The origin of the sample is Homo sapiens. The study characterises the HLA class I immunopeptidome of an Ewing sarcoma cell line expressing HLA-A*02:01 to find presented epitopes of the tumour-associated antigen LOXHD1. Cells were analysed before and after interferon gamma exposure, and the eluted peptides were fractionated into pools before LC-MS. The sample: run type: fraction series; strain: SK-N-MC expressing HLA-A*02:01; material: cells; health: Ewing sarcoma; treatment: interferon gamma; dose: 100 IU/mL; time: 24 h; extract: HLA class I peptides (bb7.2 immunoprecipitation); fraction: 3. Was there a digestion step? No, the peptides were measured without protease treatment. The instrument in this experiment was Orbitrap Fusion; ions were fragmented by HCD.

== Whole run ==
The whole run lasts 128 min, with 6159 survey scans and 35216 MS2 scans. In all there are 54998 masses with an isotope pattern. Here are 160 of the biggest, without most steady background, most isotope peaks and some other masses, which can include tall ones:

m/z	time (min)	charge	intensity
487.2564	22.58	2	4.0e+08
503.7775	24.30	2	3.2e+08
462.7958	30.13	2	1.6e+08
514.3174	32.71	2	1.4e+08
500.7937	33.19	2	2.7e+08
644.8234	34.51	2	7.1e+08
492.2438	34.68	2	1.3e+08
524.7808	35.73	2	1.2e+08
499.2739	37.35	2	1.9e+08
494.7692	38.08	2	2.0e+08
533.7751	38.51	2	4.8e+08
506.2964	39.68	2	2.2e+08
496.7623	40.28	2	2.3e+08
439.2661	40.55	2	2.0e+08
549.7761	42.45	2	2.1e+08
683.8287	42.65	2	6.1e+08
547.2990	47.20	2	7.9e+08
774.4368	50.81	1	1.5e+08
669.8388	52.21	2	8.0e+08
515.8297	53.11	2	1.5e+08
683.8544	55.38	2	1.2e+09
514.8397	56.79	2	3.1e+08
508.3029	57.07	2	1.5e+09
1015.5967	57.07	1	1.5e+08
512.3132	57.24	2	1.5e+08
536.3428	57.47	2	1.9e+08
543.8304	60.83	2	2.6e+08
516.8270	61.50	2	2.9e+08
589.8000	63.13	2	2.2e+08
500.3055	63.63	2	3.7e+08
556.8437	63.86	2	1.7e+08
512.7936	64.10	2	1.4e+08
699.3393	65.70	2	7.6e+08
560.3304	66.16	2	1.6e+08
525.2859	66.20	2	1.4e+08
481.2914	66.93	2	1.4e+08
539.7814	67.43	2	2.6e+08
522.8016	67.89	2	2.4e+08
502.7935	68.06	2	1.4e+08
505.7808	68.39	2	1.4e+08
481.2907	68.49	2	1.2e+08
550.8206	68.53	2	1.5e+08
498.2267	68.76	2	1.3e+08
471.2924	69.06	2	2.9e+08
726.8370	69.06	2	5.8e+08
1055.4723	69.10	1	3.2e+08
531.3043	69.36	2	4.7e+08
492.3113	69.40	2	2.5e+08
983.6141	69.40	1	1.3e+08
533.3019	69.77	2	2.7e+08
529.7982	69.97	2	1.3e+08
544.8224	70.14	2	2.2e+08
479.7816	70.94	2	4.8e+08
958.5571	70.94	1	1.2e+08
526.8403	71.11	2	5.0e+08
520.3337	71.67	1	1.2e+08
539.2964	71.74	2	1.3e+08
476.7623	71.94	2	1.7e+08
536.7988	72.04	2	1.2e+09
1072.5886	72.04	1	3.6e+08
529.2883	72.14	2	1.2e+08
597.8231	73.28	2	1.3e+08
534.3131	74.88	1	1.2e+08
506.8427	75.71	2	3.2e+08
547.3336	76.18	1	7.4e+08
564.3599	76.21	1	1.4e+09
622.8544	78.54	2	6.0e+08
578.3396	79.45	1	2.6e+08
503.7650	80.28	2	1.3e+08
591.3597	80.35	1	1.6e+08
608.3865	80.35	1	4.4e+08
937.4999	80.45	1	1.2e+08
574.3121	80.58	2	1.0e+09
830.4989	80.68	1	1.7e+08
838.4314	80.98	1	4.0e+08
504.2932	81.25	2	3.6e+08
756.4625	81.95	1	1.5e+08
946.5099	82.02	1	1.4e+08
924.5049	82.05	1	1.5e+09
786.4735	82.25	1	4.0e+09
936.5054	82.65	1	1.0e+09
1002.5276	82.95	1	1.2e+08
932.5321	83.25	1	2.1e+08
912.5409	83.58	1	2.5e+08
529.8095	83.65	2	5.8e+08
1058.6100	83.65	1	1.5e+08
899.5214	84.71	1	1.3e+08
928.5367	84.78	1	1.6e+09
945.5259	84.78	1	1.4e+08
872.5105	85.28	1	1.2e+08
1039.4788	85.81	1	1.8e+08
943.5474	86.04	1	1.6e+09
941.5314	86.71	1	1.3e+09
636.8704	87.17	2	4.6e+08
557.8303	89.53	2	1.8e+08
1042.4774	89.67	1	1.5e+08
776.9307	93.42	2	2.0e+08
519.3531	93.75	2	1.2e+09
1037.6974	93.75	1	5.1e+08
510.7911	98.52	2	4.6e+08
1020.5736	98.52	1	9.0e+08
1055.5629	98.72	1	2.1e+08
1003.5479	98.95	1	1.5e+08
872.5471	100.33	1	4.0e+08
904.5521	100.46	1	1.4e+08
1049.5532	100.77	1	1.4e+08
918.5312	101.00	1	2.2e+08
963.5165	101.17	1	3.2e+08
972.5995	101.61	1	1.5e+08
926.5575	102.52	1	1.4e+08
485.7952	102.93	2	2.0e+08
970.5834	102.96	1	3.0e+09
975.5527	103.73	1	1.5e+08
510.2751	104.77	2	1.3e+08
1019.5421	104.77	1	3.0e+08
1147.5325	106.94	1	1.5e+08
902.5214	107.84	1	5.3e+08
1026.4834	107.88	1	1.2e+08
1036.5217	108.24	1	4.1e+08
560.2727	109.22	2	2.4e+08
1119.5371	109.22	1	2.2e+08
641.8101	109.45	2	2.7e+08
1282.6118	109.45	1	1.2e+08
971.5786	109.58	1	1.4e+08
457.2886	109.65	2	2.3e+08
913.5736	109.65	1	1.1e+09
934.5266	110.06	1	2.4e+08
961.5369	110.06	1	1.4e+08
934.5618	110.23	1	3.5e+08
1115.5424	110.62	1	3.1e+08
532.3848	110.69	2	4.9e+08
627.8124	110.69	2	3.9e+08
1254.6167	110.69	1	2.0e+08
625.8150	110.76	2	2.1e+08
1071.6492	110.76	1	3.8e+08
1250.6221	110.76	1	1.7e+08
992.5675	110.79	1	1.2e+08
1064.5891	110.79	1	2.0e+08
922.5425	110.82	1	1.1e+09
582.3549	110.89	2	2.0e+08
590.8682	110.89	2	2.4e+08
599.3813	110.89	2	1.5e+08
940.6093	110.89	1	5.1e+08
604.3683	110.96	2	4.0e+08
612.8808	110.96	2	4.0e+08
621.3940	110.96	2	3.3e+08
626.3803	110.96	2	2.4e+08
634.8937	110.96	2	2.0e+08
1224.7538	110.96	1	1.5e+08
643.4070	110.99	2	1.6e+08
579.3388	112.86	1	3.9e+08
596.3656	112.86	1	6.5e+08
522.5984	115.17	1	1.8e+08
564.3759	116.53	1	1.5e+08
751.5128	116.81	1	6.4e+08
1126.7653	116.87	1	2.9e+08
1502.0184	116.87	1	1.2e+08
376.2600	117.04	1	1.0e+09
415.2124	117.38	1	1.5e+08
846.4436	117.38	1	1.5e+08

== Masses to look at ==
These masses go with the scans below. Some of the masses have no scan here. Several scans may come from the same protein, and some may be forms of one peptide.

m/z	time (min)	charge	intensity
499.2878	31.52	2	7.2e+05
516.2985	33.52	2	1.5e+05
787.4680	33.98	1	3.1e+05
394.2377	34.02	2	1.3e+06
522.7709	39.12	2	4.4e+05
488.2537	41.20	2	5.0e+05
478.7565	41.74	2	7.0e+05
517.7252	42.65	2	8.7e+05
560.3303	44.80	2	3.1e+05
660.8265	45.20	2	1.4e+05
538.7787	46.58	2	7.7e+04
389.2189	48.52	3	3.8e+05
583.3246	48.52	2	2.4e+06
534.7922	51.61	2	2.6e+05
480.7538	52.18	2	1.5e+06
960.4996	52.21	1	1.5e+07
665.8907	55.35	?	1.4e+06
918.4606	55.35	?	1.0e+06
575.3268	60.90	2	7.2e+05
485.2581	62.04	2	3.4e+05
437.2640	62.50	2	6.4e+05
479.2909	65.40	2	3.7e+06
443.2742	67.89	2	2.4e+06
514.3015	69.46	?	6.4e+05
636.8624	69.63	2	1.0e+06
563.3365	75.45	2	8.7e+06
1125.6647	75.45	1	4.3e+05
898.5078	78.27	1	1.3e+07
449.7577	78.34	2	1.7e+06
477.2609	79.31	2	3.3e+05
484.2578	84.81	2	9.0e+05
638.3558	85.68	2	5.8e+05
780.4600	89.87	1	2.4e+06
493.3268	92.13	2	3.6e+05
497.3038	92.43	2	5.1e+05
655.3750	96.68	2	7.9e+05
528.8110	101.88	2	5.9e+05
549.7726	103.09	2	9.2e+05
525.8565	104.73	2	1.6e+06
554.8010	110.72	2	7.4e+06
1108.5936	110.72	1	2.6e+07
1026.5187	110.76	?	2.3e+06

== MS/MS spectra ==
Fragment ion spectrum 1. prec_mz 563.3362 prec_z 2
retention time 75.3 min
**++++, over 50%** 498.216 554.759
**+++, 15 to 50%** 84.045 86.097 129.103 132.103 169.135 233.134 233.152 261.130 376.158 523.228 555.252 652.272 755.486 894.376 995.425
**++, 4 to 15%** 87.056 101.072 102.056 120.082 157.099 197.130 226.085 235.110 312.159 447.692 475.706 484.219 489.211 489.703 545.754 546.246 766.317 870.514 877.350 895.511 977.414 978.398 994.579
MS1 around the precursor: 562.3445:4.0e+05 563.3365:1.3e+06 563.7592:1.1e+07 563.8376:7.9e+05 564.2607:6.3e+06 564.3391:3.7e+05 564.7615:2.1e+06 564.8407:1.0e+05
Fragment annotation: y1 +L at 132.103 | y7 at 755.486 | y8 +D at 870.514 | b2 +GV at 157.099 | b9 at 895.511 | b10 +V at 994.579 | a2 at 129.103 | L/I immonium at 86.097
Top candidate: GVVDPRAISVL (prob. 99%)
Apparently also in the isolation window: M(ox)LDFENQTL, 2+, precursor 563.76. Ions: y2 at 233.152 | b2 at 261.130 | b3 at 376.158 | b4 at 523.228 | b5 at 652.272 | b6 at 766.317 | b7 at 894.376 | b8 at 995.425

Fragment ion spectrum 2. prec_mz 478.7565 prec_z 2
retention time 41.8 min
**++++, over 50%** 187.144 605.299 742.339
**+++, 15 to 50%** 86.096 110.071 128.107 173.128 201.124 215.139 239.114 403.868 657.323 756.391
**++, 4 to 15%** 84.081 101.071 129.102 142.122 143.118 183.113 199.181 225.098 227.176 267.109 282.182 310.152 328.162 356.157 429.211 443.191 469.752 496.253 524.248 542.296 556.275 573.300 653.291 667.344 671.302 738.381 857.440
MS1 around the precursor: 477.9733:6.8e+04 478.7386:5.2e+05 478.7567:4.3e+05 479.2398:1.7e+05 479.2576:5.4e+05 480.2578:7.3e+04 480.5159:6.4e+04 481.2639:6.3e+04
Fragment annotation: y3 +HTA at 328.162 | y4 +T at 429.211 | y5 +I at 542.296 | y6 +D at 657.323 | y7 +V at 756.391 | y8 +T at 857.440 | b2 +VT at 201.124 | y3-H2O at 310.152 | y7-H2O at 738.381 | b2-H2O at 183.113 | b3-H2O at 282.182 | a2 at 173.128 | parent-H2O(2+) at 469.752 | L/I immonium at 86.096 | H immonium at 110.071
Top candidate: VTVDITHTA (prob. 99%)

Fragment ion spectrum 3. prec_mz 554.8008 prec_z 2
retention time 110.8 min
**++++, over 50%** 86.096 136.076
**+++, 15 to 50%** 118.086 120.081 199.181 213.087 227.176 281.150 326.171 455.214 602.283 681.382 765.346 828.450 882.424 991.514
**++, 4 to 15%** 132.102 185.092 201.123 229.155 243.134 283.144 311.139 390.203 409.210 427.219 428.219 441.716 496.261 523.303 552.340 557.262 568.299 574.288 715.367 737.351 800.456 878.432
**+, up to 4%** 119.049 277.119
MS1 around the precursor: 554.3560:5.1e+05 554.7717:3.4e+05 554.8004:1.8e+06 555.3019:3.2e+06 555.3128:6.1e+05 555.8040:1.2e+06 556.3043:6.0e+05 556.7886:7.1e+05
Fragment annotation: y1 +V at 118.086 | y2 +Y at 281.150 | y3 +F at 428.219 | y4 +E at 557.262 | y7 +PDL at 882.424 | b2 +LL at 227.176 | b5 +PDL at 552.340 | b6 +E at 681.382 | b7 +F at 828.450 | b8 +Y at 991.514 | a2 at 199.181 | a7 at 800.456 | int. PD-CO at 185.092 | int. PD at 213.087 | int. LE at 243.134 | int. EF at 277.119 | int. FY-CO at 283.144 | int. FY at 311.139 | int. LPD at 326.171 | int. LEF at 390.203 | int. PDLE at 455.214 | int. PDLEF at 602.283 | int. PDLEFY at 765.346 | L/I immonium at 86.096 | F immonium at 120.081 | Y immonium at 136.076
Top candidate: LLPDLEFYV (prob. 99%)

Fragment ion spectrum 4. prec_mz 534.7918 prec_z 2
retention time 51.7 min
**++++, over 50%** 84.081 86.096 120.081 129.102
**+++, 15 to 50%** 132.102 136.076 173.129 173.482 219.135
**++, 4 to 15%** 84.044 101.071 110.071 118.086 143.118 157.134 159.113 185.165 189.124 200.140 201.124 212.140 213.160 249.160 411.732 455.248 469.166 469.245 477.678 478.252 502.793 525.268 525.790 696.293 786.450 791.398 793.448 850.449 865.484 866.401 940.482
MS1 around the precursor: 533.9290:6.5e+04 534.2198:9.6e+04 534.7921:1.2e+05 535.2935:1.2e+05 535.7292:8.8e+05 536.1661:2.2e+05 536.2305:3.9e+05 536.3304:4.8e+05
Fragment annotation: y1 +L at 132.102 | y2 +S at 219.135 | y7 at 793.448 | y8 +M(ox) at 940.482 | b7 at 850.449 | b8(2+) +S at 469.245 | y2-H2O at 201.124 | b2-CH4SO at 212.140 | b7-CH4SO at 786.450 | parent-CH4SO(2+) at 502.793 | parent-H2O(2+) at 525.790 | K-NH3 immonium at 84.081 | L/I immonium at 86.096 | F immonium at 120.081
Top candidate: KM(ox)LKDAFSL (prob. 99%)

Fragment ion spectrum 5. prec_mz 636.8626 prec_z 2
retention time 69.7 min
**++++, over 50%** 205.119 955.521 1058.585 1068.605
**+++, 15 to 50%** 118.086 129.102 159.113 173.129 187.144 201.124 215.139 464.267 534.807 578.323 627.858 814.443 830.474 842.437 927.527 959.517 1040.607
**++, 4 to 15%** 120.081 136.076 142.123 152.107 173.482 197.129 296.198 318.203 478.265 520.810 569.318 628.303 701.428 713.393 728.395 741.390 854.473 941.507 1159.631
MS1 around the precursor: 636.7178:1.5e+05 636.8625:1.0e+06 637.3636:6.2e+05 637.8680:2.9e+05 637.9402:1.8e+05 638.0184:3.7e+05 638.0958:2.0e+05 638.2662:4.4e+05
Fragment annotation: y1 +V at 118.086 | y2 +S at 205.119 | y3 +L at 318.203 | y6 +RNL at 701.428 | y7 +E at 830.474 | y8 +E at 959.517 | y9 +V at 1058.585 | y10 +T at 1159.631 | b2 +LT at 215.139 | b6 at 728.395 | b7 +N at 842.437 | b8 +L at 955.521 | b8(2+) at 478.265 | b9 +L at 1068.605 | b9(2+) at 534.807 | b10(2+) +S at 578.323 | y8-H2O at 941.507 | b2-H2O at 197.129 | b3-H2O at 296.198 | b10-H2O(2+) at 569.318 | a2 at 187.144 | a7 at 814.443 | a8 at 927.527 | a9 at 1040.607 | parent-H2O(2+) at 627.858 | int. TV-CO at 173.129 | int. TV at 201.124
Top candidate: LTVEERNLLSV (prob. 99%)

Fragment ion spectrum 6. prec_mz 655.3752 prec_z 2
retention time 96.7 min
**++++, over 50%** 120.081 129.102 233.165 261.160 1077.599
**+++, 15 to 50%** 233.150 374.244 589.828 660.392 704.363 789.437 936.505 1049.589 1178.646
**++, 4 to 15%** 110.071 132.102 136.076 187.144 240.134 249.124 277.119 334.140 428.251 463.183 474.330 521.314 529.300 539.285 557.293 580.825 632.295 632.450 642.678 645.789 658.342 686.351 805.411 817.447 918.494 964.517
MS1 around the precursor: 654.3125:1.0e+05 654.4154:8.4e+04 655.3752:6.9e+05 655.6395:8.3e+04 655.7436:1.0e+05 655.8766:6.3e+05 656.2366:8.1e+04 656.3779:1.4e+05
Fragment annotation: y1 +I at 132.102 | y2 +T at 233.150 | y4 +KI at 474.330 | y6 +GE at 660.392 | y7 +E at 789.437 | y8 +F at 936.505 | y9 +L at 1049.589 | b2 +FL at 261.160 | b3 +L at 374.244 | b4 +F at 521.314 | b8 at 964.517 | b9 +I at 1077.599 | b10 +T at 1178.646 | b10(2+) at 589.828 | y8-H2O at 918.494 | b10-H2O(2+) at 580.825 | a2 at 233.165 | int. FE-CO at 249.124 | int. FE at 277.119 | int. FEG at 334.140 | int. GEKI at 428.251 | int. FEGE at 463.183 | F immonium at 120.081
Top candidate: FLLFEGEKITI (prob. 99%)

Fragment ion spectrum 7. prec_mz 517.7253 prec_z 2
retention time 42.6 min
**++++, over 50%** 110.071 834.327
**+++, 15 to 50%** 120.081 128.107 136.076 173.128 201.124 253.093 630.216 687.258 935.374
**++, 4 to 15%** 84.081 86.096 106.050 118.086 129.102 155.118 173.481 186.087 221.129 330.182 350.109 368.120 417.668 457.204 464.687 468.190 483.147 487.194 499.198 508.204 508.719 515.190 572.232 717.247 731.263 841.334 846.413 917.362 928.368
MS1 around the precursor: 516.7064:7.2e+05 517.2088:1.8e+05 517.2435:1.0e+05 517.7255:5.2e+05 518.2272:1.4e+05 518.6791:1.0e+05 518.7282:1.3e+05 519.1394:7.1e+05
Fragment annotation: y1 +V at 118.086 | y4 +HDS at 457.204 | y5 +D at 572.232 | y6 +D at 687.258 | y7 +F at 834.327 | y7(2+) at 417.668 | y8 +T at 935.374 | y8(2+) at 468.190 | b2 +VT at 201.124 | b8 at 917.362 | b3-H2O at 330.182 | a2 at 173.128 | parent-H2O(2+) at 508.719 | int. DH at 253.093 | int. DDH at 368.120 | int. DDHD at 483.147 | int. FDDH at 515.190 | H immonium at 110.071 | F immonium at 120.081
Top candidate: VTFDDHDSV (prob. 99%)

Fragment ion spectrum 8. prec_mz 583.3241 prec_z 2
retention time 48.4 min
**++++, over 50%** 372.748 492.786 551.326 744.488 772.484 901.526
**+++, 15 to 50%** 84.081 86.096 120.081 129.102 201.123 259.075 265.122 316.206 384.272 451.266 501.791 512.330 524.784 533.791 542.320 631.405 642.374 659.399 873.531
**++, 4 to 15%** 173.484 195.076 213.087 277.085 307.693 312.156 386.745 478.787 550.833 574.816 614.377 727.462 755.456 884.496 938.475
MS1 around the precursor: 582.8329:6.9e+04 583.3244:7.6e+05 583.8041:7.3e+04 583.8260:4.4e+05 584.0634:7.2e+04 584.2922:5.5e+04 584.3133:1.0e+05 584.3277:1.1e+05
Fragment annotation: y2 +M(ox)V at 265.122 | y7 at 938.475 | b3 +KVR at 384.272 | b4 +Q at 512.330 | b5 +F at 659.399 | b6 +I at 772.484 | b6(2+) at 386.745 | b7 +E at 901.526 | b7(2+) at 451.266 | b8(2+) +M(ox) at 524.784 | y2-CH4SO at 201.123 | b5-NH3 at 642.374 | b6-NH3 at 755.456 | b7-NH3 at 884.496 | a5 at 631.405 | a6 at 744.488 | a7 at 873.531 | parent-CH4SO(2+) at 551.326 | parent-NH3(2+) at 574.816 | int. EM(ox)-H2O at 259.075 | int. EM(ox) at 277.085 | K-NH3 immonium at 84.081 | L/I immonium at 86.096 | F immonium at 120.081
Top candidate: KVRQFIEM(ox)V (prob. 99%)

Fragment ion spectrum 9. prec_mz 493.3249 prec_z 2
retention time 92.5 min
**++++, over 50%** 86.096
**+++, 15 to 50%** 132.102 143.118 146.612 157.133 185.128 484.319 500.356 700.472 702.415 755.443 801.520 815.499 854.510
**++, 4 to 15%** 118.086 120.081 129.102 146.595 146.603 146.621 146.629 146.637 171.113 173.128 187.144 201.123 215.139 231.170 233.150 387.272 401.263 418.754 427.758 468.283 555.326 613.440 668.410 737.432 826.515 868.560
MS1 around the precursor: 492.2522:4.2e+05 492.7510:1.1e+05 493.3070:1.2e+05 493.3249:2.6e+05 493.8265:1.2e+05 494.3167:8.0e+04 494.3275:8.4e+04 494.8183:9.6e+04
Fragment annotation: y1 +V at 118.086 | y2 +L at 231.170 | y3 +R at 387.272 | y4 +L at 500.356 | y5 +L at 613.440 | y6 +S at 700.472 | y7 +T at 801.520 | y7(2+) at 401.263 | b2 +AL at 185.128 | b8 at 868.560 | b5-H2O at 468.283 | a2 at 157.133 | parent-H2O(2+) at 484.319 | int. SL-CO at 173.128 | int. LT-CO at 187.144 | int. SL at 201.123 | int. LT at 215.139 | L/I immonium at 86.096
Top candidate: ALTSLLRLV (prob. 99%)
Apparently also in the isolation window: GLLDRLSVL, 2+, precursor 493.31. Ions: y1 at 132.102 | b2 at 171.113 | b5 at 555.326 | b6 at 668.410 | y6 at 702.415 | b7 at 755.443 | y7 at 815.499 | b8 at 854.510

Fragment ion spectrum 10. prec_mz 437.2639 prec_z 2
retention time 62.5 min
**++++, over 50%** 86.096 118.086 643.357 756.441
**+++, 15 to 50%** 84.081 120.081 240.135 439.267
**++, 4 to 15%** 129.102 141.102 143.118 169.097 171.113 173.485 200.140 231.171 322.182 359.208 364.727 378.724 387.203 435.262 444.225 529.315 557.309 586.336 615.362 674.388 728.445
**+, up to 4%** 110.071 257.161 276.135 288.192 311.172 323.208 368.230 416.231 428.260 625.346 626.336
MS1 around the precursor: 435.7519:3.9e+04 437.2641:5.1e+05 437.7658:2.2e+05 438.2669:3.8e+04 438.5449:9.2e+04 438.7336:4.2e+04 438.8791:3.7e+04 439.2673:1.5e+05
Fragment annotation: y1 +V at 118.086 | y2 +L at 231.171 | y3 +G at 288.192 | y4 +F at 435.262 | y7 +PAA at 674.388 | b2 +KA at 200.140 | b4 +PA at 368.230 | b5 +A at 439.267 | b6 +F at 586.336 | b7 +G at 643.357 | b7(2+) at 322.182 | b8 +L at 756.441 | b8(2+) at 378.724 | b7-H2O at 625.346 | b7-NH3 at 626.336 | a7 at 615.362 | a8 at 728.445 | parent-H2O(2+) at 428.260 | int. AP-CO at 141.102 | int. GL-CO at 143.118 | int. AP at 169.097 | int. GL at 171.113 | int. APA at 240.135 | int. AFG at 276.135 | int. APAA at 311.172 | int. PAAF at 387.203 | int. PAAFG at 444.225 | int. PAAFGL at 557.309 | K-NH3 immonium at 84.081 | L/I immonium at 86.096 | F immonium at 120.081
Top candidate: KAPAAFGLV (prob. 99%)

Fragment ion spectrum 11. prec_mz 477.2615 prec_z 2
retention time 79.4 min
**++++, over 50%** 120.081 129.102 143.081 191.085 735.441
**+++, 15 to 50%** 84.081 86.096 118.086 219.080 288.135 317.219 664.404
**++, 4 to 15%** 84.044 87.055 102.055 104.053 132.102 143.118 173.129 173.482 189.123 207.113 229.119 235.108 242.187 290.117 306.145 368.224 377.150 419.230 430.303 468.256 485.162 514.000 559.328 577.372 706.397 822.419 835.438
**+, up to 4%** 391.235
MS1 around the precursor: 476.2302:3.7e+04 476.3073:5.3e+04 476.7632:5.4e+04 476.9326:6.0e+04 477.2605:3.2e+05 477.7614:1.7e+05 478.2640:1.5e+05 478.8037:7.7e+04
Fragment annotation: y1 +I at 132.102 | y2 +G at 189.123 | y3 +K at 317.219 | y4 +L at 430.303 | y5 +F at 577.372 | y6 +S at 664.404 | y7 +A at 735.441 | y7(2+) at 368.224 | b2 +SM at 219.080 | b3 +A at 290.117 | b4 +S at 377.150 | b8 at 822.419 | a2 at 191.085 | parent-H2O(2+) at 468.256 | int. SF-CO at 207.113 | int. SF at 235.108 | int. LK at 242.187 | int. ASF-H2O at 288.135 | int. ASF at 306.145 | int. ASFL at 419.230 | K-NH3 immonium at 84.081 | L/I immonium at 86.096 | M immonium at 104.053 | F immonium at 120.081
Top candidate: SMASFLKGI (prob. 99%)

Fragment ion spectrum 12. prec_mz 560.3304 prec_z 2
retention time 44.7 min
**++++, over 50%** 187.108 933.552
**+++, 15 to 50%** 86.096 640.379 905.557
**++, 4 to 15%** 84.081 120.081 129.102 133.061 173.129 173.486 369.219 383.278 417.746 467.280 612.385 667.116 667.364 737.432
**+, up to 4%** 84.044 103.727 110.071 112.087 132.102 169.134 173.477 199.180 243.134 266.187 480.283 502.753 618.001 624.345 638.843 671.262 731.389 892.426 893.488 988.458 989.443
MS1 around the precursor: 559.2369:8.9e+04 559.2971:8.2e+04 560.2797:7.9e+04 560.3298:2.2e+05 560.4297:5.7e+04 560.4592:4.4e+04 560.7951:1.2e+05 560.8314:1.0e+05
Fragment annotation: y2 +PA at 187.108 | y5 +PPV at 480.283 | y8 +RQE at 893.488 | b3 +LLR at 383.278 | b5 +QE at 640.379 | b6 +P at 737.432 | b6(2+) at 369.219 | b7(2+) +P at 417.746 | b8 +V at 933.552 | b8(2+) at 467.280 | a2 at 199.180 | a5 at 612.385 | a8 at 905.557 | E-H2O immonium at 84.044 | L/I immonium at 86.096 | R-NH3 immonium at 112.087
Top candidate: LLRQEPPVPA (prob. 99%)

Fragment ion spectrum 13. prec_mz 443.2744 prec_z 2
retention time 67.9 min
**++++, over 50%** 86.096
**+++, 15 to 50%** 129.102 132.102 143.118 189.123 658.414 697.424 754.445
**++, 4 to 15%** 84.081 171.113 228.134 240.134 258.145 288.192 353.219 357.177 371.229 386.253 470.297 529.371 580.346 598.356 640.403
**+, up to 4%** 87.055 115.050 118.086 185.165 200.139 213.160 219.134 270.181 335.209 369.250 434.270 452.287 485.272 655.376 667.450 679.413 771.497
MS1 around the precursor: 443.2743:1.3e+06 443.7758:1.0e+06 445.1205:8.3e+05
Fragment annotation: y1 +I at 132.102 | y2 +G at 189.123 | y3 +V at 288.192 | y5 +KL at 529.371 | y6 +E at 658.414 | y7 +I at 771.497 | y7(2+) at 386.253 | b2 +GG at 115.050 | b3 +I at 228.134 | b4 +E at 357.177 | b5 +K at 485.272 | b6 +L at 598.356 | b7 +V at 697.424 | b8 +G at 754.445 | y2-H2O at 171.113 | y3-H2O at 270.181 | y6-H2O at 640.403 | b6-H2O at 580.346 | b7-H2O at 679.413 | a2 at 87.055 | a3 at 200.139 | parent-H2O(2+) at 434.270 | int. LV-CO at 185.165 | int. LV at 213.160 | int. EK-H2O at 240.134 | int. EK at 258.145 | int. IEK-H2O at 353.219 | int. IEK at 371.229 | int. EKLV at 470.297 | K-NH3 immonium at 84.081 | L/I immonium at 86.096
Top candidate: GGIEKLVGI (prob. 99%)

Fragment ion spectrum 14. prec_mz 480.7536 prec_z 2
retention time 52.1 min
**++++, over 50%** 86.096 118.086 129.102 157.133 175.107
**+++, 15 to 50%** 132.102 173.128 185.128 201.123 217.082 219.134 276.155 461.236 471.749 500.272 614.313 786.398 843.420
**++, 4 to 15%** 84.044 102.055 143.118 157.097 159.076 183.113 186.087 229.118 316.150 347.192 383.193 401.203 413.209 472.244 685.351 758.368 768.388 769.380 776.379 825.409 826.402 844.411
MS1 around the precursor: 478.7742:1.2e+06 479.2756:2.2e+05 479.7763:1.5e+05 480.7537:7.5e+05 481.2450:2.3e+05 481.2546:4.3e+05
Fragment annotation: y1 +V at 118.086 | y2 +G at 175.107 | y3 +T at 276.155 | y4 +A at 347.192 | y5 +N at 461.236 | y8 +SEV at 776.379 | b2 +AL at 185.128 | b4 +SE at 401.203 | b5 +V at 500.272 | b6 +N at 614.313 | b7 +A at 685.351 | b8 +T at 786.398 | b9 +G at 843.420 | y2-H2O at 157.097 | y8-H2O at 758.368 | b4-H2O at 383.193 | b8-H2O at 768.388 | b9-H2O at 825.409 | a2 at 157.133 | parent-H2O(2+) at 471.749 | parent-NH3(2+) at 472.244 | int. TG at 159.076 | int. LS-CO at 173.128 | int. LS-H2O at 183.113 | int. NA at 186.087 | int. LS at 201.123 | int. SE at 217.082 | int. EV at 229.118 | int. SEV at 316.150 | E-H2O immonium at 84.044 | L/I immonium at 86.096 | E immonium at 102.055
Top candidate: ALSEVNATGV (prob. 99%)

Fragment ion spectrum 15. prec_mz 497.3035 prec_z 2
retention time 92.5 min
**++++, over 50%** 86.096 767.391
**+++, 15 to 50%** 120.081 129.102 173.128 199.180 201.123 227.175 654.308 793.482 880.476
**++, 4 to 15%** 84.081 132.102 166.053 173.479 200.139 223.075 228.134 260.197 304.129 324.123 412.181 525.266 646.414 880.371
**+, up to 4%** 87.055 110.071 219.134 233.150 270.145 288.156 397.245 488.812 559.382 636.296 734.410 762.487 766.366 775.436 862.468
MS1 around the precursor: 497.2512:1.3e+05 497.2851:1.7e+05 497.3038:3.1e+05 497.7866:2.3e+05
Fragment annotation: y1 +L at 132.102 | y2 +S at 219.134 | y5 +KIV at 559.382 | y6 +S at 646.414 | y7 +F at 793.482 | y7(2+) at 397.245 | b2 +SI at 201.123 | a2 at 173.128 | K-NH3 immonium at 84.081 | L/I immonium at 86.096 | F immonium at 120.081
Top candidate: SIFSKIVSL (prob. 99%)

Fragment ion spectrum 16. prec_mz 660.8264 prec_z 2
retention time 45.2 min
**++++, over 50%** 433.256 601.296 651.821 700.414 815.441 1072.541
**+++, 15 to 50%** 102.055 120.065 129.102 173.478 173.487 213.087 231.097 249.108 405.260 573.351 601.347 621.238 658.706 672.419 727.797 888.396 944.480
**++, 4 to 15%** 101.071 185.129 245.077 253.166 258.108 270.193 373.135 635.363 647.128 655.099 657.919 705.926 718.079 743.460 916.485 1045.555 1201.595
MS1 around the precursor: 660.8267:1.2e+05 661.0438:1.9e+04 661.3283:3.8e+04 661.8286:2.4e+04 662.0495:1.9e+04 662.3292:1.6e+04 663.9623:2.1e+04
Fragment annotation: y1 +T at 120.065 | y2 +E at 249.108 | y5 +DEQ at 621.238 | y8 +PAV at 888.396 | b2 +RL at 270.193 | b3 +Y at 433.256 | b5 +PA at 601.347 | b6 +V at 700.414 | b7 +D at 815.441 | b8 +E at 944.480 | b9 +Q at 1072.541 | b10 +E at 1201.595 | b10(2+) at 601.296 | y1-H2O at 102.055 | y2-H2O at 231.097 | b2-NH3 at 253.166 | a3 at 405.260 | a5 at 573.351 | a6 at 672.419 | a8 at 916.485 | parent-H2O(2+) at 651.821 | int. DE at 245.077 | int. EQ at 258.108 | int. DEQ at 373.135 | Q immonium at 101.071
Top candidate: RLYPAVDEQET (prob. 99%)

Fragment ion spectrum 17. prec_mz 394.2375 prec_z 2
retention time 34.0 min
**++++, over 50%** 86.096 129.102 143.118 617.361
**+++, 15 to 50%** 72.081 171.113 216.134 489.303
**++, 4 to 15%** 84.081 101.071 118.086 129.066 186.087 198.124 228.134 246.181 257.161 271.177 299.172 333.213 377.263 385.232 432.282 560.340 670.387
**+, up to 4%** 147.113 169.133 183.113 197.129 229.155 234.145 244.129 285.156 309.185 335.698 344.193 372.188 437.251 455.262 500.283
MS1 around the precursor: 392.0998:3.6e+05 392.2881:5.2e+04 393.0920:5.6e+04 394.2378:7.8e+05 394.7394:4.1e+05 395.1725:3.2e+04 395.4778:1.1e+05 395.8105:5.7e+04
Fragment annotation: y1 +V at 118.086 | y2 +K at 246.181 | y3 +S at 333.213 | y4 +V at 432.282 | y5 +G at 489.303 | y6 +A at 560.340 | y7 +G at 617.361 | y7(2+) at 309.185 | b2 +GL at 171.113 | b3 +G at 228.134 | b4 +A at 299.172 | b6 +GV at 455.262 | b8 +SK at 670.387 | b8(2+) at 335.698 | y2-NH3 at 229.155 | b6-H2O at 437.251 | a2 at 143.118 | a4 at 271.177 | parent-H2O(2+) at 385.232 | int. GA-CO at 101.071 | int. GA at 129.066 | int. GAG at 186.087 | int. SK-H2O at 198.124 | int. SK at 216.134 | int. GVS at 244.129 | int. GAGV at 285.156 | V immonium at 72.081 | K-NH3 immonium at 84.081 | L/I immonium at 86.096
Top candidate: GLGAGVSKV (prob. 99%)

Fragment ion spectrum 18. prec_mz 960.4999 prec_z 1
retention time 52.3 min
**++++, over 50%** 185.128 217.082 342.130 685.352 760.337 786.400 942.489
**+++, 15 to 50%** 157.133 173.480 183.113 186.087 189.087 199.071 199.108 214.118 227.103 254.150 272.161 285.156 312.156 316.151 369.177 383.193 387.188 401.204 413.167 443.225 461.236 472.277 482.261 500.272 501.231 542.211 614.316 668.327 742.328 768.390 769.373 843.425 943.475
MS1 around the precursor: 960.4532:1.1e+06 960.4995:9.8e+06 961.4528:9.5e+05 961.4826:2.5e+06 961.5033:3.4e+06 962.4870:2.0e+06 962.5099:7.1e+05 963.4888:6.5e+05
Same neutral mass as scan 14, at another charge and at about the same time. The peaks in common include that scan's b2, b4, b5, b6, b7, b8, b9 and y5.
Fragment annotation: y5 at 461.236 | b2 +AL at 185.128 | b3 +S at 272.161 | b4 +E at 401.204 | b5 +V at 500.272 | b6 +N at 614.316 | b7 +A at 685.352 | b8 +T at 786.400 | b9 +G at 843.425 | y5-H2O at 443.225 | b5-H2O at 482.261 | b7-NH3 at 668.327 | b8-H2O at 768.390 | b8-NH3 at 769.373 | a2 at 157.133 | a5 at 472.277 | parent-H2O at 942.489 | parent-NH3 at 943.475 | int. NA at 186.087 | int. SE-CO at 189.087 | int. SE-H2O at 199.071 | int. VN at 214.118 | int. SE at 217.082 | int. VNA at 285.156 | int. SEV at 316.151
Top candidate: ALSEVNATGV (prob. 99%)

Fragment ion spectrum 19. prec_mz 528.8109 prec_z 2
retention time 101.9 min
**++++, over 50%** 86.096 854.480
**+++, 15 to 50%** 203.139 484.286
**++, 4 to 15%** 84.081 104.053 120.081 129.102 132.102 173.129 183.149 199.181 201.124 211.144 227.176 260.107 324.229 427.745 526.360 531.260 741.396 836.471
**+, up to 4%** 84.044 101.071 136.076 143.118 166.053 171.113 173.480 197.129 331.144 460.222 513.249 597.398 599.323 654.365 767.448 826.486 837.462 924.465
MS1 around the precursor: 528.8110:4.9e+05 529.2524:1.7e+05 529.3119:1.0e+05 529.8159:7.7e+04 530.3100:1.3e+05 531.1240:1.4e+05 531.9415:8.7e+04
Fragment annotation: y2 +IA at 203.139 | y5 +PLL at 526.360 | y6 +A at 597.398 | b2 +SL at 201.124 | b4 +MQ at 460.222 | b5 +A at 531.260 | b7 +PL at 741.396 | b8 +L at 854.480 | b5-H2O at 513.249 | b8-H2O at 836.471 | b8-NH3 at 837.462 | a2 at 173.129 | a8 at 826.486 | int. PL-CO at 183.149 | int. LL-CO at 199.181 | int. PL at 211.144 | int. LL at 227.176 | int. MQ at 260.107 | int. PLL at 324.229 | int. MQA at 331.144 | Q-NH3 immonium at 84.044 | L/I immonium at 86.096 | Q immonium at 101.071 | M immonium at 104.053
Top candidate: SLMQAPLLIA (prob. 99%)

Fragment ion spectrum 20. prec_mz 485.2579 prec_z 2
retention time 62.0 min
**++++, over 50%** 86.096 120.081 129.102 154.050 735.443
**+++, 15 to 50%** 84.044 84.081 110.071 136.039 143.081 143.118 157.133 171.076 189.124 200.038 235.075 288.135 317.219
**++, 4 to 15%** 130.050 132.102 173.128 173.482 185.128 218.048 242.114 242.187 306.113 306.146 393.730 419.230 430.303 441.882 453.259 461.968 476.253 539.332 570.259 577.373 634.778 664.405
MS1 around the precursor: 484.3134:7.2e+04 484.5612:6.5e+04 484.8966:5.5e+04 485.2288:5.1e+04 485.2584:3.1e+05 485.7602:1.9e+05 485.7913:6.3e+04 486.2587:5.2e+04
Compared with scan 11, the neutral mass is about 15.99 Da heavier. Recurring here: scan 11's y1, y2, y3, y4, y5, y6 and y7. Shifted by that mass: that scan's b2 to 235.075, b3 to 306.113.
Fragment annotation: y1 +I at 132.102 | y2 +G at 189.124 | y3 +K at 317.219 | y4 +L at 430.303 | y5 +F at 577.373 | y6 +S at 664.405 | y7 +A at 735.443 | b2 +SM(ox) at 235.075 | b3 +A at 306.113 | b2-CH4SO at 171.076 | b3-CH4SO at 242.114 | parent-CH4SO(2+) at 453.259 | parent-H2O(2+) at 476.253 | int. LK at 242.187 | int. ASF-H2O at 288.135 | int. ASF at 306.146 | int. ASFL at 419.230 | K-NH3 immonium at 84.081 | L/I immonium at 86.096 | F immonium at 120.081
Top candidate: SM(ox)ASFLKGI (prob. 99%)

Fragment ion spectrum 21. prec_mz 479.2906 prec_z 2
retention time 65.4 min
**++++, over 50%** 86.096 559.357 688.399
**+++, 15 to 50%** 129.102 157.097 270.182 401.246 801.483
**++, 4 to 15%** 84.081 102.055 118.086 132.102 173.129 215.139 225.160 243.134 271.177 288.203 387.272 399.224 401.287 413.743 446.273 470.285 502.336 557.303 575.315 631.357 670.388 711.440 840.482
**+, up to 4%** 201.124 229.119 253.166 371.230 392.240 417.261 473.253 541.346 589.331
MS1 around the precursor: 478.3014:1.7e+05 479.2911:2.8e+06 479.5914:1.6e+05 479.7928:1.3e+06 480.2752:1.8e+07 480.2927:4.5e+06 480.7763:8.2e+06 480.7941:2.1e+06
Fragment annotation: y1 +I at 132.102 | y2 +R at 288.203 | y3 +I at 401.287 | y4 +T at 502.336 | y5 +G at 559.357 | b2 +TL at 215.139 | b4 +SP at 399.224 | b8(2+) at 413.743 | y2-NH3 at 271.177 | y5-H2O at 541.346 | a4 at 371.230 | parent-H2O(2+) at 470.285 | int. LS-CO at 173.129 | int. LS at 201.124 | L/I immonium at 86.096
Top candidate: TLSPGTIRI (prob. 99%)
Apparently also in the isolation window: RLFVDTDSDVRL, 3+, precursor 479.26. Ions: y3 at 387.272 | b3 at 417.261 | y5 at 589.331 | b5 at 631.357

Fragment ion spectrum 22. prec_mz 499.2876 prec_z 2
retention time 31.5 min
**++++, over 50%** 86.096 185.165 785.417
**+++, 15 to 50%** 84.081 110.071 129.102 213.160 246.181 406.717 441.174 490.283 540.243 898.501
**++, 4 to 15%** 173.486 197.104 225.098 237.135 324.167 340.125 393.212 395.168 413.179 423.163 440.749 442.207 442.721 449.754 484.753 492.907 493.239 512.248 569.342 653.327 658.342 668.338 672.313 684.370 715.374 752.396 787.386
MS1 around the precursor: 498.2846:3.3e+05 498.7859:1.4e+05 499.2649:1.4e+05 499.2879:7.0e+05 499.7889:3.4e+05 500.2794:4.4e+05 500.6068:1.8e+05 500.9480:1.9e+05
Fragment annotation: y2 +KV at 246.181 | y5 +SHV at 569.342 | y6 +D at 684.370 | y7 +T at 785.417 | y7(2+) at 393.212 | y8 +L at 898.501 | y8(2+) at 449.754 | b2 +VL at 213.160 | b6 at 653.327 | b7 +V at 752.396 | b8(2+) +K at 440.749 | a2 at 185.165 | parent-H2O(2+) at 490.283 | int. SH-CO at 197.104 | int. SH at 225.098 | int. HV at 237.135 | int. SHV at 324.167 | int. DSH at 340.125 | int. TDSH at 441.174 | K-NH3 immonium at 84.081 | L/I immonium at 86.096 | H immonium at 110.071
Top candidate: VLTDSHVKV (prob. 99%)

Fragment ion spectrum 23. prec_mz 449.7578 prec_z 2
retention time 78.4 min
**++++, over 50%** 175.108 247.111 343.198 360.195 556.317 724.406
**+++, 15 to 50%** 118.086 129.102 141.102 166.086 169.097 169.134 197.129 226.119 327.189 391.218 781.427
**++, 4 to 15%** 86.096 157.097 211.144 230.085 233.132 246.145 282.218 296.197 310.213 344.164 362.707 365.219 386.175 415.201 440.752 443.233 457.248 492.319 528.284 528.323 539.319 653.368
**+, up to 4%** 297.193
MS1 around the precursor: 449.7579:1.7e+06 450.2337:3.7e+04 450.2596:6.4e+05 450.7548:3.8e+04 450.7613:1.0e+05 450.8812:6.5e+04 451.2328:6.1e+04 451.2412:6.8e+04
Fragment annotation: y1 +V at 118.086 | y2 +G at 175.108 | y3 +A at 246.145 | y4 +P at 343.198 | y6 +PV at 539.319 | b2 +VM(ox) at 247.111 | b3 +I at 360.195 | b4 +P at 457.248 | b5 +V at 556.317 | b6 +P at 653.368 | b7 +A at 724.406 | b8 +G at 781.427 | y2-H2O at 157.097 | b3-CH4SO at 296.197 | b5-CH4SO at 492.319 | a5 at 528.323 | parent-H2O(2+) at 440.752 | int. PA-CO at 141.102 | int. PA at 169.097 | int. PV-CO at 169.134 | int. PV at 197.129 | int. IP at 211.144 | int. PAG at 226.119 | int. IPV at 310.213 | int. PVPA at 365.219 | L/I immonium at 86.096
Top candidate: VM(ox)IPVPAGV (prob. 99%)

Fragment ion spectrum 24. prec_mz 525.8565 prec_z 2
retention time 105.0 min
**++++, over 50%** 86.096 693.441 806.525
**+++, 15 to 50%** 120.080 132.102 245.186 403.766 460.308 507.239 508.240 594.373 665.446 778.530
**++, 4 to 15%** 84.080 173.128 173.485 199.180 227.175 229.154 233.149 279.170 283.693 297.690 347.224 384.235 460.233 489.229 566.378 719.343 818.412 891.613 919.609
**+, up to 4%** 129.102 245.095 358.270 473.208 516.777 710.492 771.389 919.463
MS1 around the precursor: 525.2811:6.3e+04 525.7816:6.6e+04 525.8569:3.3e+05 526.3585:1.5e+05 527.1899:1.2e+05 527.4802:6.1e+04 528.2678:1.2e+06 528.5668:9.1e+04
Fragment annotation: y1 +L at 132.102 | y2 +L at 245.186 | y3 +L at 358.270 | b3 +RLN at 384.235 | b5 +PL at 594.373 | b5(2+) at 297.690 | b6 +V at 693.441 | b6(2+) at 347.224 | b7 +L at 806.525 | b7(2+) at 403.766 | b8 +L at 919.609 | b8(2+) at 460.308 | y2-H2O at 227.175 | a5 at 566.378 | a6 at 665.446 | a7 at 778.530 | a8 at 891.613 | L/I immonium at 86.096
Top candidate: RLNPLVLLL (prob. 99%)

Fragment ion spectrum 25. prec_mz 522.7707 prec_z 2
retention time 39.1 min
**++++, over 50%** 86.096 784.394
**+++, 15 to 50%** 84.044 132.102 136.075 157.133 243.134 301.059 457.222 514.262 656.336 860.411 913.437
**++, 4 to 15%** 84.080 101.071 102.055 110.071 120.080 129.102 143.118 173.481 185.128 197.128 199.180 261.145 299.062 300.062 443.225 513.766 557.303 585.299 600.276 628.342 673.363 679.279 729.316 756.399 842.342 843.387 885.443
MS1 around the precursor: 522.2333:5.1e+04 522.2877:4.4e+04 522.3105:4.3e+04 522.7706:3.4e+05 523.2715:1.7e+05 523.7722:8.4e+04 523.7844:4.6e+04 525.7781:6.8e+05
Fragment annotation: y1 +L at 132.102 | y2 +E at 261.145 | y7 at 860.411 | b2 +AL at 185.128 | b5 +DRE at 585.299 | b6 +A at 656.336 | b7 +Q at 784.394 | b8 +E at 913.437 | b8(2+) at 457.222 | y2-H2O at 243.134 | y7-NH3 at 843.387 | a2 at 157.133 | a5 at 557.303 | a6 at 628.342 | a7 at 756.399 | a8 at 885.443 | parent-H2O(2+) at 513.766 | int. LDRE at 514.262 | E-H2O immonium at 84.044 | L/I immonium at 86.096 | Q immonium at 101.071 | E immonium at 102.055
Top candidate: ALDREAQEL (prob. 99%)

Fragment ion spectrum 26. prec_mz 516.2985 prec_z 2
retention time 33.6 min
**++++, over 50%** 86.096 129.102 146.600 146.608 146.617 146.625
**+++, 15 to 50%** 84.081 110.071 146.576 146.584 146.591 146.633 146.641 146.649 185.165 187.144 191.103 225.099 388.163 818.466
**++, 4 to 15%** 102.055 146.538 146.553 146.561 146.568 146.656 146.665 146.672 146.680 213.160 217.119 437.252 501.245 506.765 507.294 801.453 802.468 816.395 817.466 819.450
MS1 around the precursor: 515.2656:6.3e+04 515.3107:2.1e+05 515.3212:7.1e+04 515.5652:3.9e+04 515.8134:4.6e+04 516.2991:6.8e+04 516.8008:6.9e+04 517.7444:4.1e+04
Fragment annotation: y2 +TA at 191.103 | y7 at 819.450 | b2 +VL at 213.160 | b4 +SH at 437.252 | a2 at 185.165 | parent-H2O(2+) at 507.294 | int. SHY at 388.163 | int. LSHY at 501.245 | K-NH3 immonium at 84.081 | L/I immonium at 86.096 | H immonium at 110.071
Top candidate: VLSHYIKTA (prob. 40%)

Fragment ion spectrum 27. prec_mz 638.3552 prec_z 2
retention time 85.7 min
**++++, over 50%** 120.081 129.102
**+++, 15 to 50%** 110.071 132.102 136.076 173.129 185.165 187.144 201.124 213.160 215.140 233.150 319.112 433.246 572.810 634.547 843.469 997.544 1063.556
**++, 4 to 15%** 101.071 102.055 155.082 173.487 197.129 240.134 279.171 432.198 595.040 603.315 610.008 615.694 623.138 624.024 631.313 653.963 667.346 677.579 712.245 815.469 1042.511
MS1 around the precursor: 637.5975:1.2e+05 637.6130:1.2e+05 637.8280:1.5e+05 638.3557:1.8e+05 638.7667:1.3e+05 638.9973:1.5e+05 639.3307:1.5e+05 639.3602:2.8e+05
Fragment annotation: y1 +L at 132.102 | y2 +F at 279.171 | y4 +PG at 433.246 | y9 at 1063.556 | b2 +VL at 213.160 | b7 at 843.469 | b9 +PG at 997.544 | b10(2+) +F at 572.810 | a2 at 185.165 | a7 at 815.469 | E immonium at 102.055 | F immonium at 120.081
Top candidate: VLMEKELPGFL (prob. 80%)

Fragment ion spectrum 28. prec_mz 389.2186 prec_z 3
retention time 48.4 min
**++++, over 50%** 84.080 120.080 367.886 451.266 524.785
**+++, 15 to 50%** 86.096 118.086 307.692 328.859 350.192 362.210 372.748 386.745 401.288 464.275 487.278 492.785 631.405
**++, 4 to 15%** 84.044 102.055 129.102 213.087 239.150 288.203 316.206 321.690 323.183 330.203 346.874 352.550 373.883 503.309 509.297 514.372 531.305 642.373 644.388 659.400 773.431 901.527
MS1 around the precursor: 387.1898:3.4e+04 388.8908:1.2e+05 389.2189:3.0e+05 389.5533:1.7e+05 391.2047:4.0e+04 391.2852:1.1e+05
The same neutral mass as scan 8, at another charge and at about the same time. Shared peaks include scan 8's b5, b6(2+), b7, b7(2+) and b8(2+).
Fragment annotation: y1 +V at 118.086 | b5 at 659.400 | b5(2+) at 330.203 | b6(2+) +I at 386.745 | b7 +E at 901.527 | b7(2+) at 451.266 | b8(2+) +M(ox) at 524.785 | b5-NH3 at 642.373 | b5-NH3(2+) at 321.690 | a5 at 631.405 | parent-CH4SO(3+) at 367.886 | int. VRQF at 531.305 | E-H2O immonium at 84.044 | K-NH3 immonium at 84.080 | L/I immonium at 86.096 | E immonium at 102.055 | F immonium at 120.080
Top candidate: KVRQFIEM(ox)V (prob. 99%)

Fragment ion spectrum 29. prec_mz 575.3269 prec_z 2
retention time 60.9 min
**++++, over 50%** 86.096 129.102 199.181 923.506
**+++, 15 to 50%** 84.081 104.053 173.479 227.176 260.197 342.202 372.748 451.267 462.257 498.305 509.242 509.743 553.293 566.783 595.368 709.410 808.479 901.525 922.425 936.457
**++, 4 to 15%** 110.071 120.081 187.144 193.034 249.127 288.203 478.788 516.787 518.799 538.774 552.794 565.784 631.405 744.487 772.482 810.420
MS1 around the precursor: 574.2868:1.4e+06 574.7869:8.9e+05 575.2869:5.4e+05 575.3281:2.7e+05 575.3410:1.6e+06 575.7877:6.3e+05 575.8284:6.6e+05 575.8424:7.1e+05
Relative to scan 8, this peptide measures about 15.99 Da lighter. The peaks in common include scan 8's b6, b7 and b7(2+). Moved by the same mass, divided by the ion's charge: scan 8's b8(2+) to 516.787, y2 to 249.127.
Fragment annotation: y2 +MV at 249.127 | b6 at 772.482 | b7 +E at 901.525 | b7(2+) at 451.267 | b8(2+) +M at 516.787 | a6 at 744.487 | K-NH3 immonium at 84.081 | L/I immonium at 86.096 | M immonium at 104.053 | F immonium at 120.081
Top candidate: KVRQFIEMV (prob. 90%)
Apparently also in the isolation window: LLDVNGHIRL, 2+, precursor 575.34. Ions: b2 at 227.176 | y2 at 288.203 | b3 at 342.202 | y5 at 595.368 | y6 at 709.410 | y7 at 808.479 | y8 at 923.506

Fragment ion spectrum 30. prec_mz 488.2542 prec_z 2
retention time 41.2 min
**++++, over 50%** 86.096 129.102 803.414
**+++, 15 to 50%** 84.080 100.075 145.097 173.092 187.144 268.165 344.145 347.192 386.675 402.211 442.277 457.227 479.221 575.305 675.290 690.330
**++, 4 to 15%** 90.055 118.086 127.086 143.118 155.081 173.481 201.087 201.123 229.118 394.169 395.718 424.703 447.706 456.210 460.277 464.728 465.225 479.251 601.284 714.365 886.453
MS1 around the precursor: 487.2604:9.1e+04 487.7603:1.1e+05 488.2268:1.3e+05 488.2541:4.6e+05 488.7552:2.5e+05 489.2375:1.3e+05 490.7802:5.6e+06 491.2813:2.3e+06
Fragment annotation: y1 +A at 90.055 | y3 +KE at 347.192 | y4 +L at 460.277 | b2 +DL at 229.118 | b8 at 886.453 | y2-H2O at 201.087 | a2 at 201.123 | parent-H2O(2+) at 479.251 | K-NH3 immonium at 84.080 | L/I immonium at 86.096
Top candidate: DLSEALKEA (prob. 95%)

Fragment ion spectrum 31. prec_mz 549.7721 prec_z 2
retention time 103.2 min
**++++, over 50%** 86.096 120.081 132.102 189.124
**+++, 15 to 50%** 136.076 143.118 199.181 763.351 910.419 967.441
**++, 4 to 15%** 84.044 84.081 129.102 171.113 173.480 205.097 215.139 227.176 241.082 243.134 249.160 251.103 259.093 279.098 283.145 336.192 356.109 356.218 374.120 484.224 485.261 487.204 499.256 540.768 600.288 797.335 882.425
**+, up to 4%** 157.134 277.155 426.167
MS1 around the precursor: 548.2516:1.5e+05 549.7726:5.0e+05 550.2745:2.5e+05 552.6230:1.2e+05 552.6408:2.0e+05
Fragment annotation: y1 +L at 132.102 | y2 +G at 189.124 | y3 +F at 336.192 | y4 +Y at 499.256 | b2 +LL at 227.176 | b3 +E at 356.218 | b4 +E at 485.261 | b5 +D at 600.288 | b6 +Y at 763.351 | b7 +F at 910.419 | b8 +G at 967.441 | y2-H2O at 171.113 | a2 at 199.181 | a7 at 882.425 | parent-H2O(2+) at 540.768 | int. FG at 205.097 | int. LE-CO at 215.139 | int. EE-H2O at 241.082 | int. LE at 243.134 | int. DY-CO at 251.103 | int. EE at 259.093 | int. DY at 279.098 | int. EED-H2O at 356.109 | int. EED at 374.120 | int. DYF at 426.167 | int. LEED at 487.204 | E-H2O immonium at 84.044 | L/I immonium at 86.096 | F immonium at 120.081 | Y immonium at 136.076
Top candidate: LLEEDYFGL (prob. 99%)

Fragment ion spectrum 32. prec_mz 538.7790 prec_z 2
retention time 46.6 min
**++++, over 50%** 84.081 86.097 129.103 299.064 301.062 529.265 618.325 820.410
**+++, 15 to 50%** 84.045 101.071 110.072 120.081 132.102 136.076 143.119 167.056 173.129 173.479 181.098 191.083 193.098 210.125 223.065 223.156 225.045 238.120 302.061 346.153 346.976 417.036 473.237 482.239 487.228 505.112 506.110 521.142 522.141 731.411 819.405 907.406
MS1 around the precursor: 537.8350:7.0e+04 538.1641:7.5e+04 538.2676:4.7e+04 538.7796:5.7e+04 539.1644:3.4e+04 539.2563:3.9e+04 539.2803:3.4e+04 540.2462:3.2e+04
Fragment annotation: y1 +L at 132.102 | y5 at 618.325 | y6 +L at 731.411 | b3 +(pyro)-QPH at 346.153 | b8(2+) at 473.237 | b2-H2O at 191.083 | a1 at 84.045 | a2 at 181.098 | int. SRQD at 487.228 | L/I immonium at 86.097 | Q immonium at 101.071 | H immonium at 110.072
Top candidate: (pyro)-QPHLSRQDL (prob. 55%)

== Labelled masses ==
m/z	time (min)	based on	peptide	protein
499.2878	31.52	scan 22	VLTDSHVKV	GCN1
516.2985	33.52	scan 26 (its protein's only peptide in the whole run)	VLSHYIKTA (only a guess)	RALGPS2, if the peptide is right (rests on one peptide)
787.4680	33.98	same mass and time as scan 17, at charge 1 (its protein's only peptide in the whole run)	GLGAGVSKV	ARAP1 (rests on one peptide)
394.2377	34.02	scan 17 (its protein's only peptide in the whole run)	GLGAGVSKV	ARAP1 (rests on one peptide)
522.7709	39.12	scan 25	ALDREAQEL	DCHS1
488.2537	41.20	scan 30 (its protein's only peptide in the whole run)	DLSEALKEA	HMOX1 (rests on one peptide)
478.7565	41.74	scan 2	VTVDITHTA	DCHS1
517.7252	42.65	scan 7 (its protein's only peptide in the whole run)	VTFDDHDSV	HNRNPA1 (or a close relative) (rests on one peptide)
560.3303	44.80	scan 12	LLRQEPPVPA	DCHS1
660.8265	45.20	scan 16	RLYPAVDEQET	RANBP9
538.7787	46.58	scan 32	(pyro)-QPHLSRQDL (uncertain)	EIF2S3B (or a close relative), if the peptide is right
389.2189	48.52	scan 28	KVRQFIEM(ox)V	RANBP9
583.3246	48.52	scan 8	KVRQFIEM(ox)V	RANBP9
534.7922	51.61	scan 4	KM(ox)LKDAFSL	RANBP9
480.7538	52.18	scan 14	ALSEVNATGV	SLC39A9
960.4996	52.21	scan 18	ALSEVNATGV	SLC39A9
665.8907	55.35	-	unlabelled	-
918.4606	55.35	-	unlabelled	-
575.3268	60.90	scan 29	KVRQFIEMV	RANBP9
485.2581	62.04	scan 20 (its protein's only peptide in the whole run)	SM(ox)ASFLKGI	ACOT1 (or a close relative) (rests on one peptide)
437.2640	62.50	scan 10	KAPAAFGLV	SLC39A9
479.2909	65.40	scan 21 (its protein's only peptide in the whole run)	TLSPGTIRI	PKNOX1 (rests on one peptide)
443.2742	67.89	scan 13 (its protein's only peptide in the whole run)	GGIEKLVGI	CTNND2 (rests on one peptide)
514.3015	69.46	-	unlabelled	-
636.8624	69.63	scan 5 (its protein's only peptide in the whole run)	LTVEERNLLSV	YWHAE (rests on one peptide)
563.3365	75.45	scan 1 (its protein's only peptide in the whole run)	GVVDPRAISVL	UBE2V1 (rests on one peptide)
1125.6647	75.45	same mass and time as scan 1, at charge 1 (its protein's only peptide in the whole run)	GVVDPRAISVL	UBE2V1 (rests on one peptide)
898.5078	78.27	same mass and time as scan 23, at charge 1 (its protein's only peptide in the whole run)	VM(ox)IPVPAGV	DNAJA3 (rests on one peptide)
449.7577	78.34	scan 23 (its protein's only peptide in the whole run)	VM(ox)IPVPAGV	DNAJA3 (rests on one peptide)
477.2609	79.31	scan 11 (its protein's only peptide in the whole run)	SMASFLKGI	ACOT1 (or a close relative) (rests on one peptide)
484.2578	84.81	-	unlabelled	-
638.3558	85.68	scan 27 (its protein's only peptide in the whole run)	VLMEKELPGFL (uncertain)	S100P, if the peptide is right (rests on one peptide)
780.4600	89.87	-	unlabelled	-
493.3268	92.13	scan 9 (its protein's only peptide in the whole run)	ALTSLLRLV	AP1G2 (rests on one peptide)
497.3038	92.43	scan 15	SIFSKIVSL	EIF2S3B
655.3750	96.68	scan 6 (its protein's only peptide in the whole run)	FLLFEGEKITI	POLR2J3 (or a close relative) (rests on one peptide)
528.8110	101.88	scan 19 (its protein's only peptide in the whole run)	SLMQAPLLIA	GM2A (rests on one peptide)
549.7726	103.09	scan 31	LLEEDYFGL	EPB41
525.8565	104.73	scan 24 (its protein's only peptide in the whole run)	RLNPLVLLL	PPP1R13L (rests on one peptide)
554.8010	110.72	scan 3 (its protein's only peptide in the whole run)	LLPDLEFYV	POGLUT3 (rests on one peptide)
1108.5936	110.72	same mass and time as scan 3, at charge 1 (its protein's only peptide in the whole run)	LLPDLEFYV	POGLUT3 (rests on one peptide)
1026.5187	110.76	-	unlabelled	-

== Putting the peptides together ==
- Scans 2, 12 and 25: 3 peptides of Protocadherin-16 (DCHS1, Q96JQ0). These scans cover residues 1059-1067, 1476-1485 and 2918-2926 of its 3298 residues.
- Scans 4, 8, 16, 28 and 29: 3 peptides of Ran-binding protein 9 (RANBP9, Q96S59). These scans cover residues 153-163, 445-453 and 646-654 of its 729 residues.
- Scans 10, 14 and 18: 2 peptides of Zinc transporter ZIP9 (SLC39A9, Q9NUM3). These scans cover residues 186-194 and 236-245 of its 307 residues.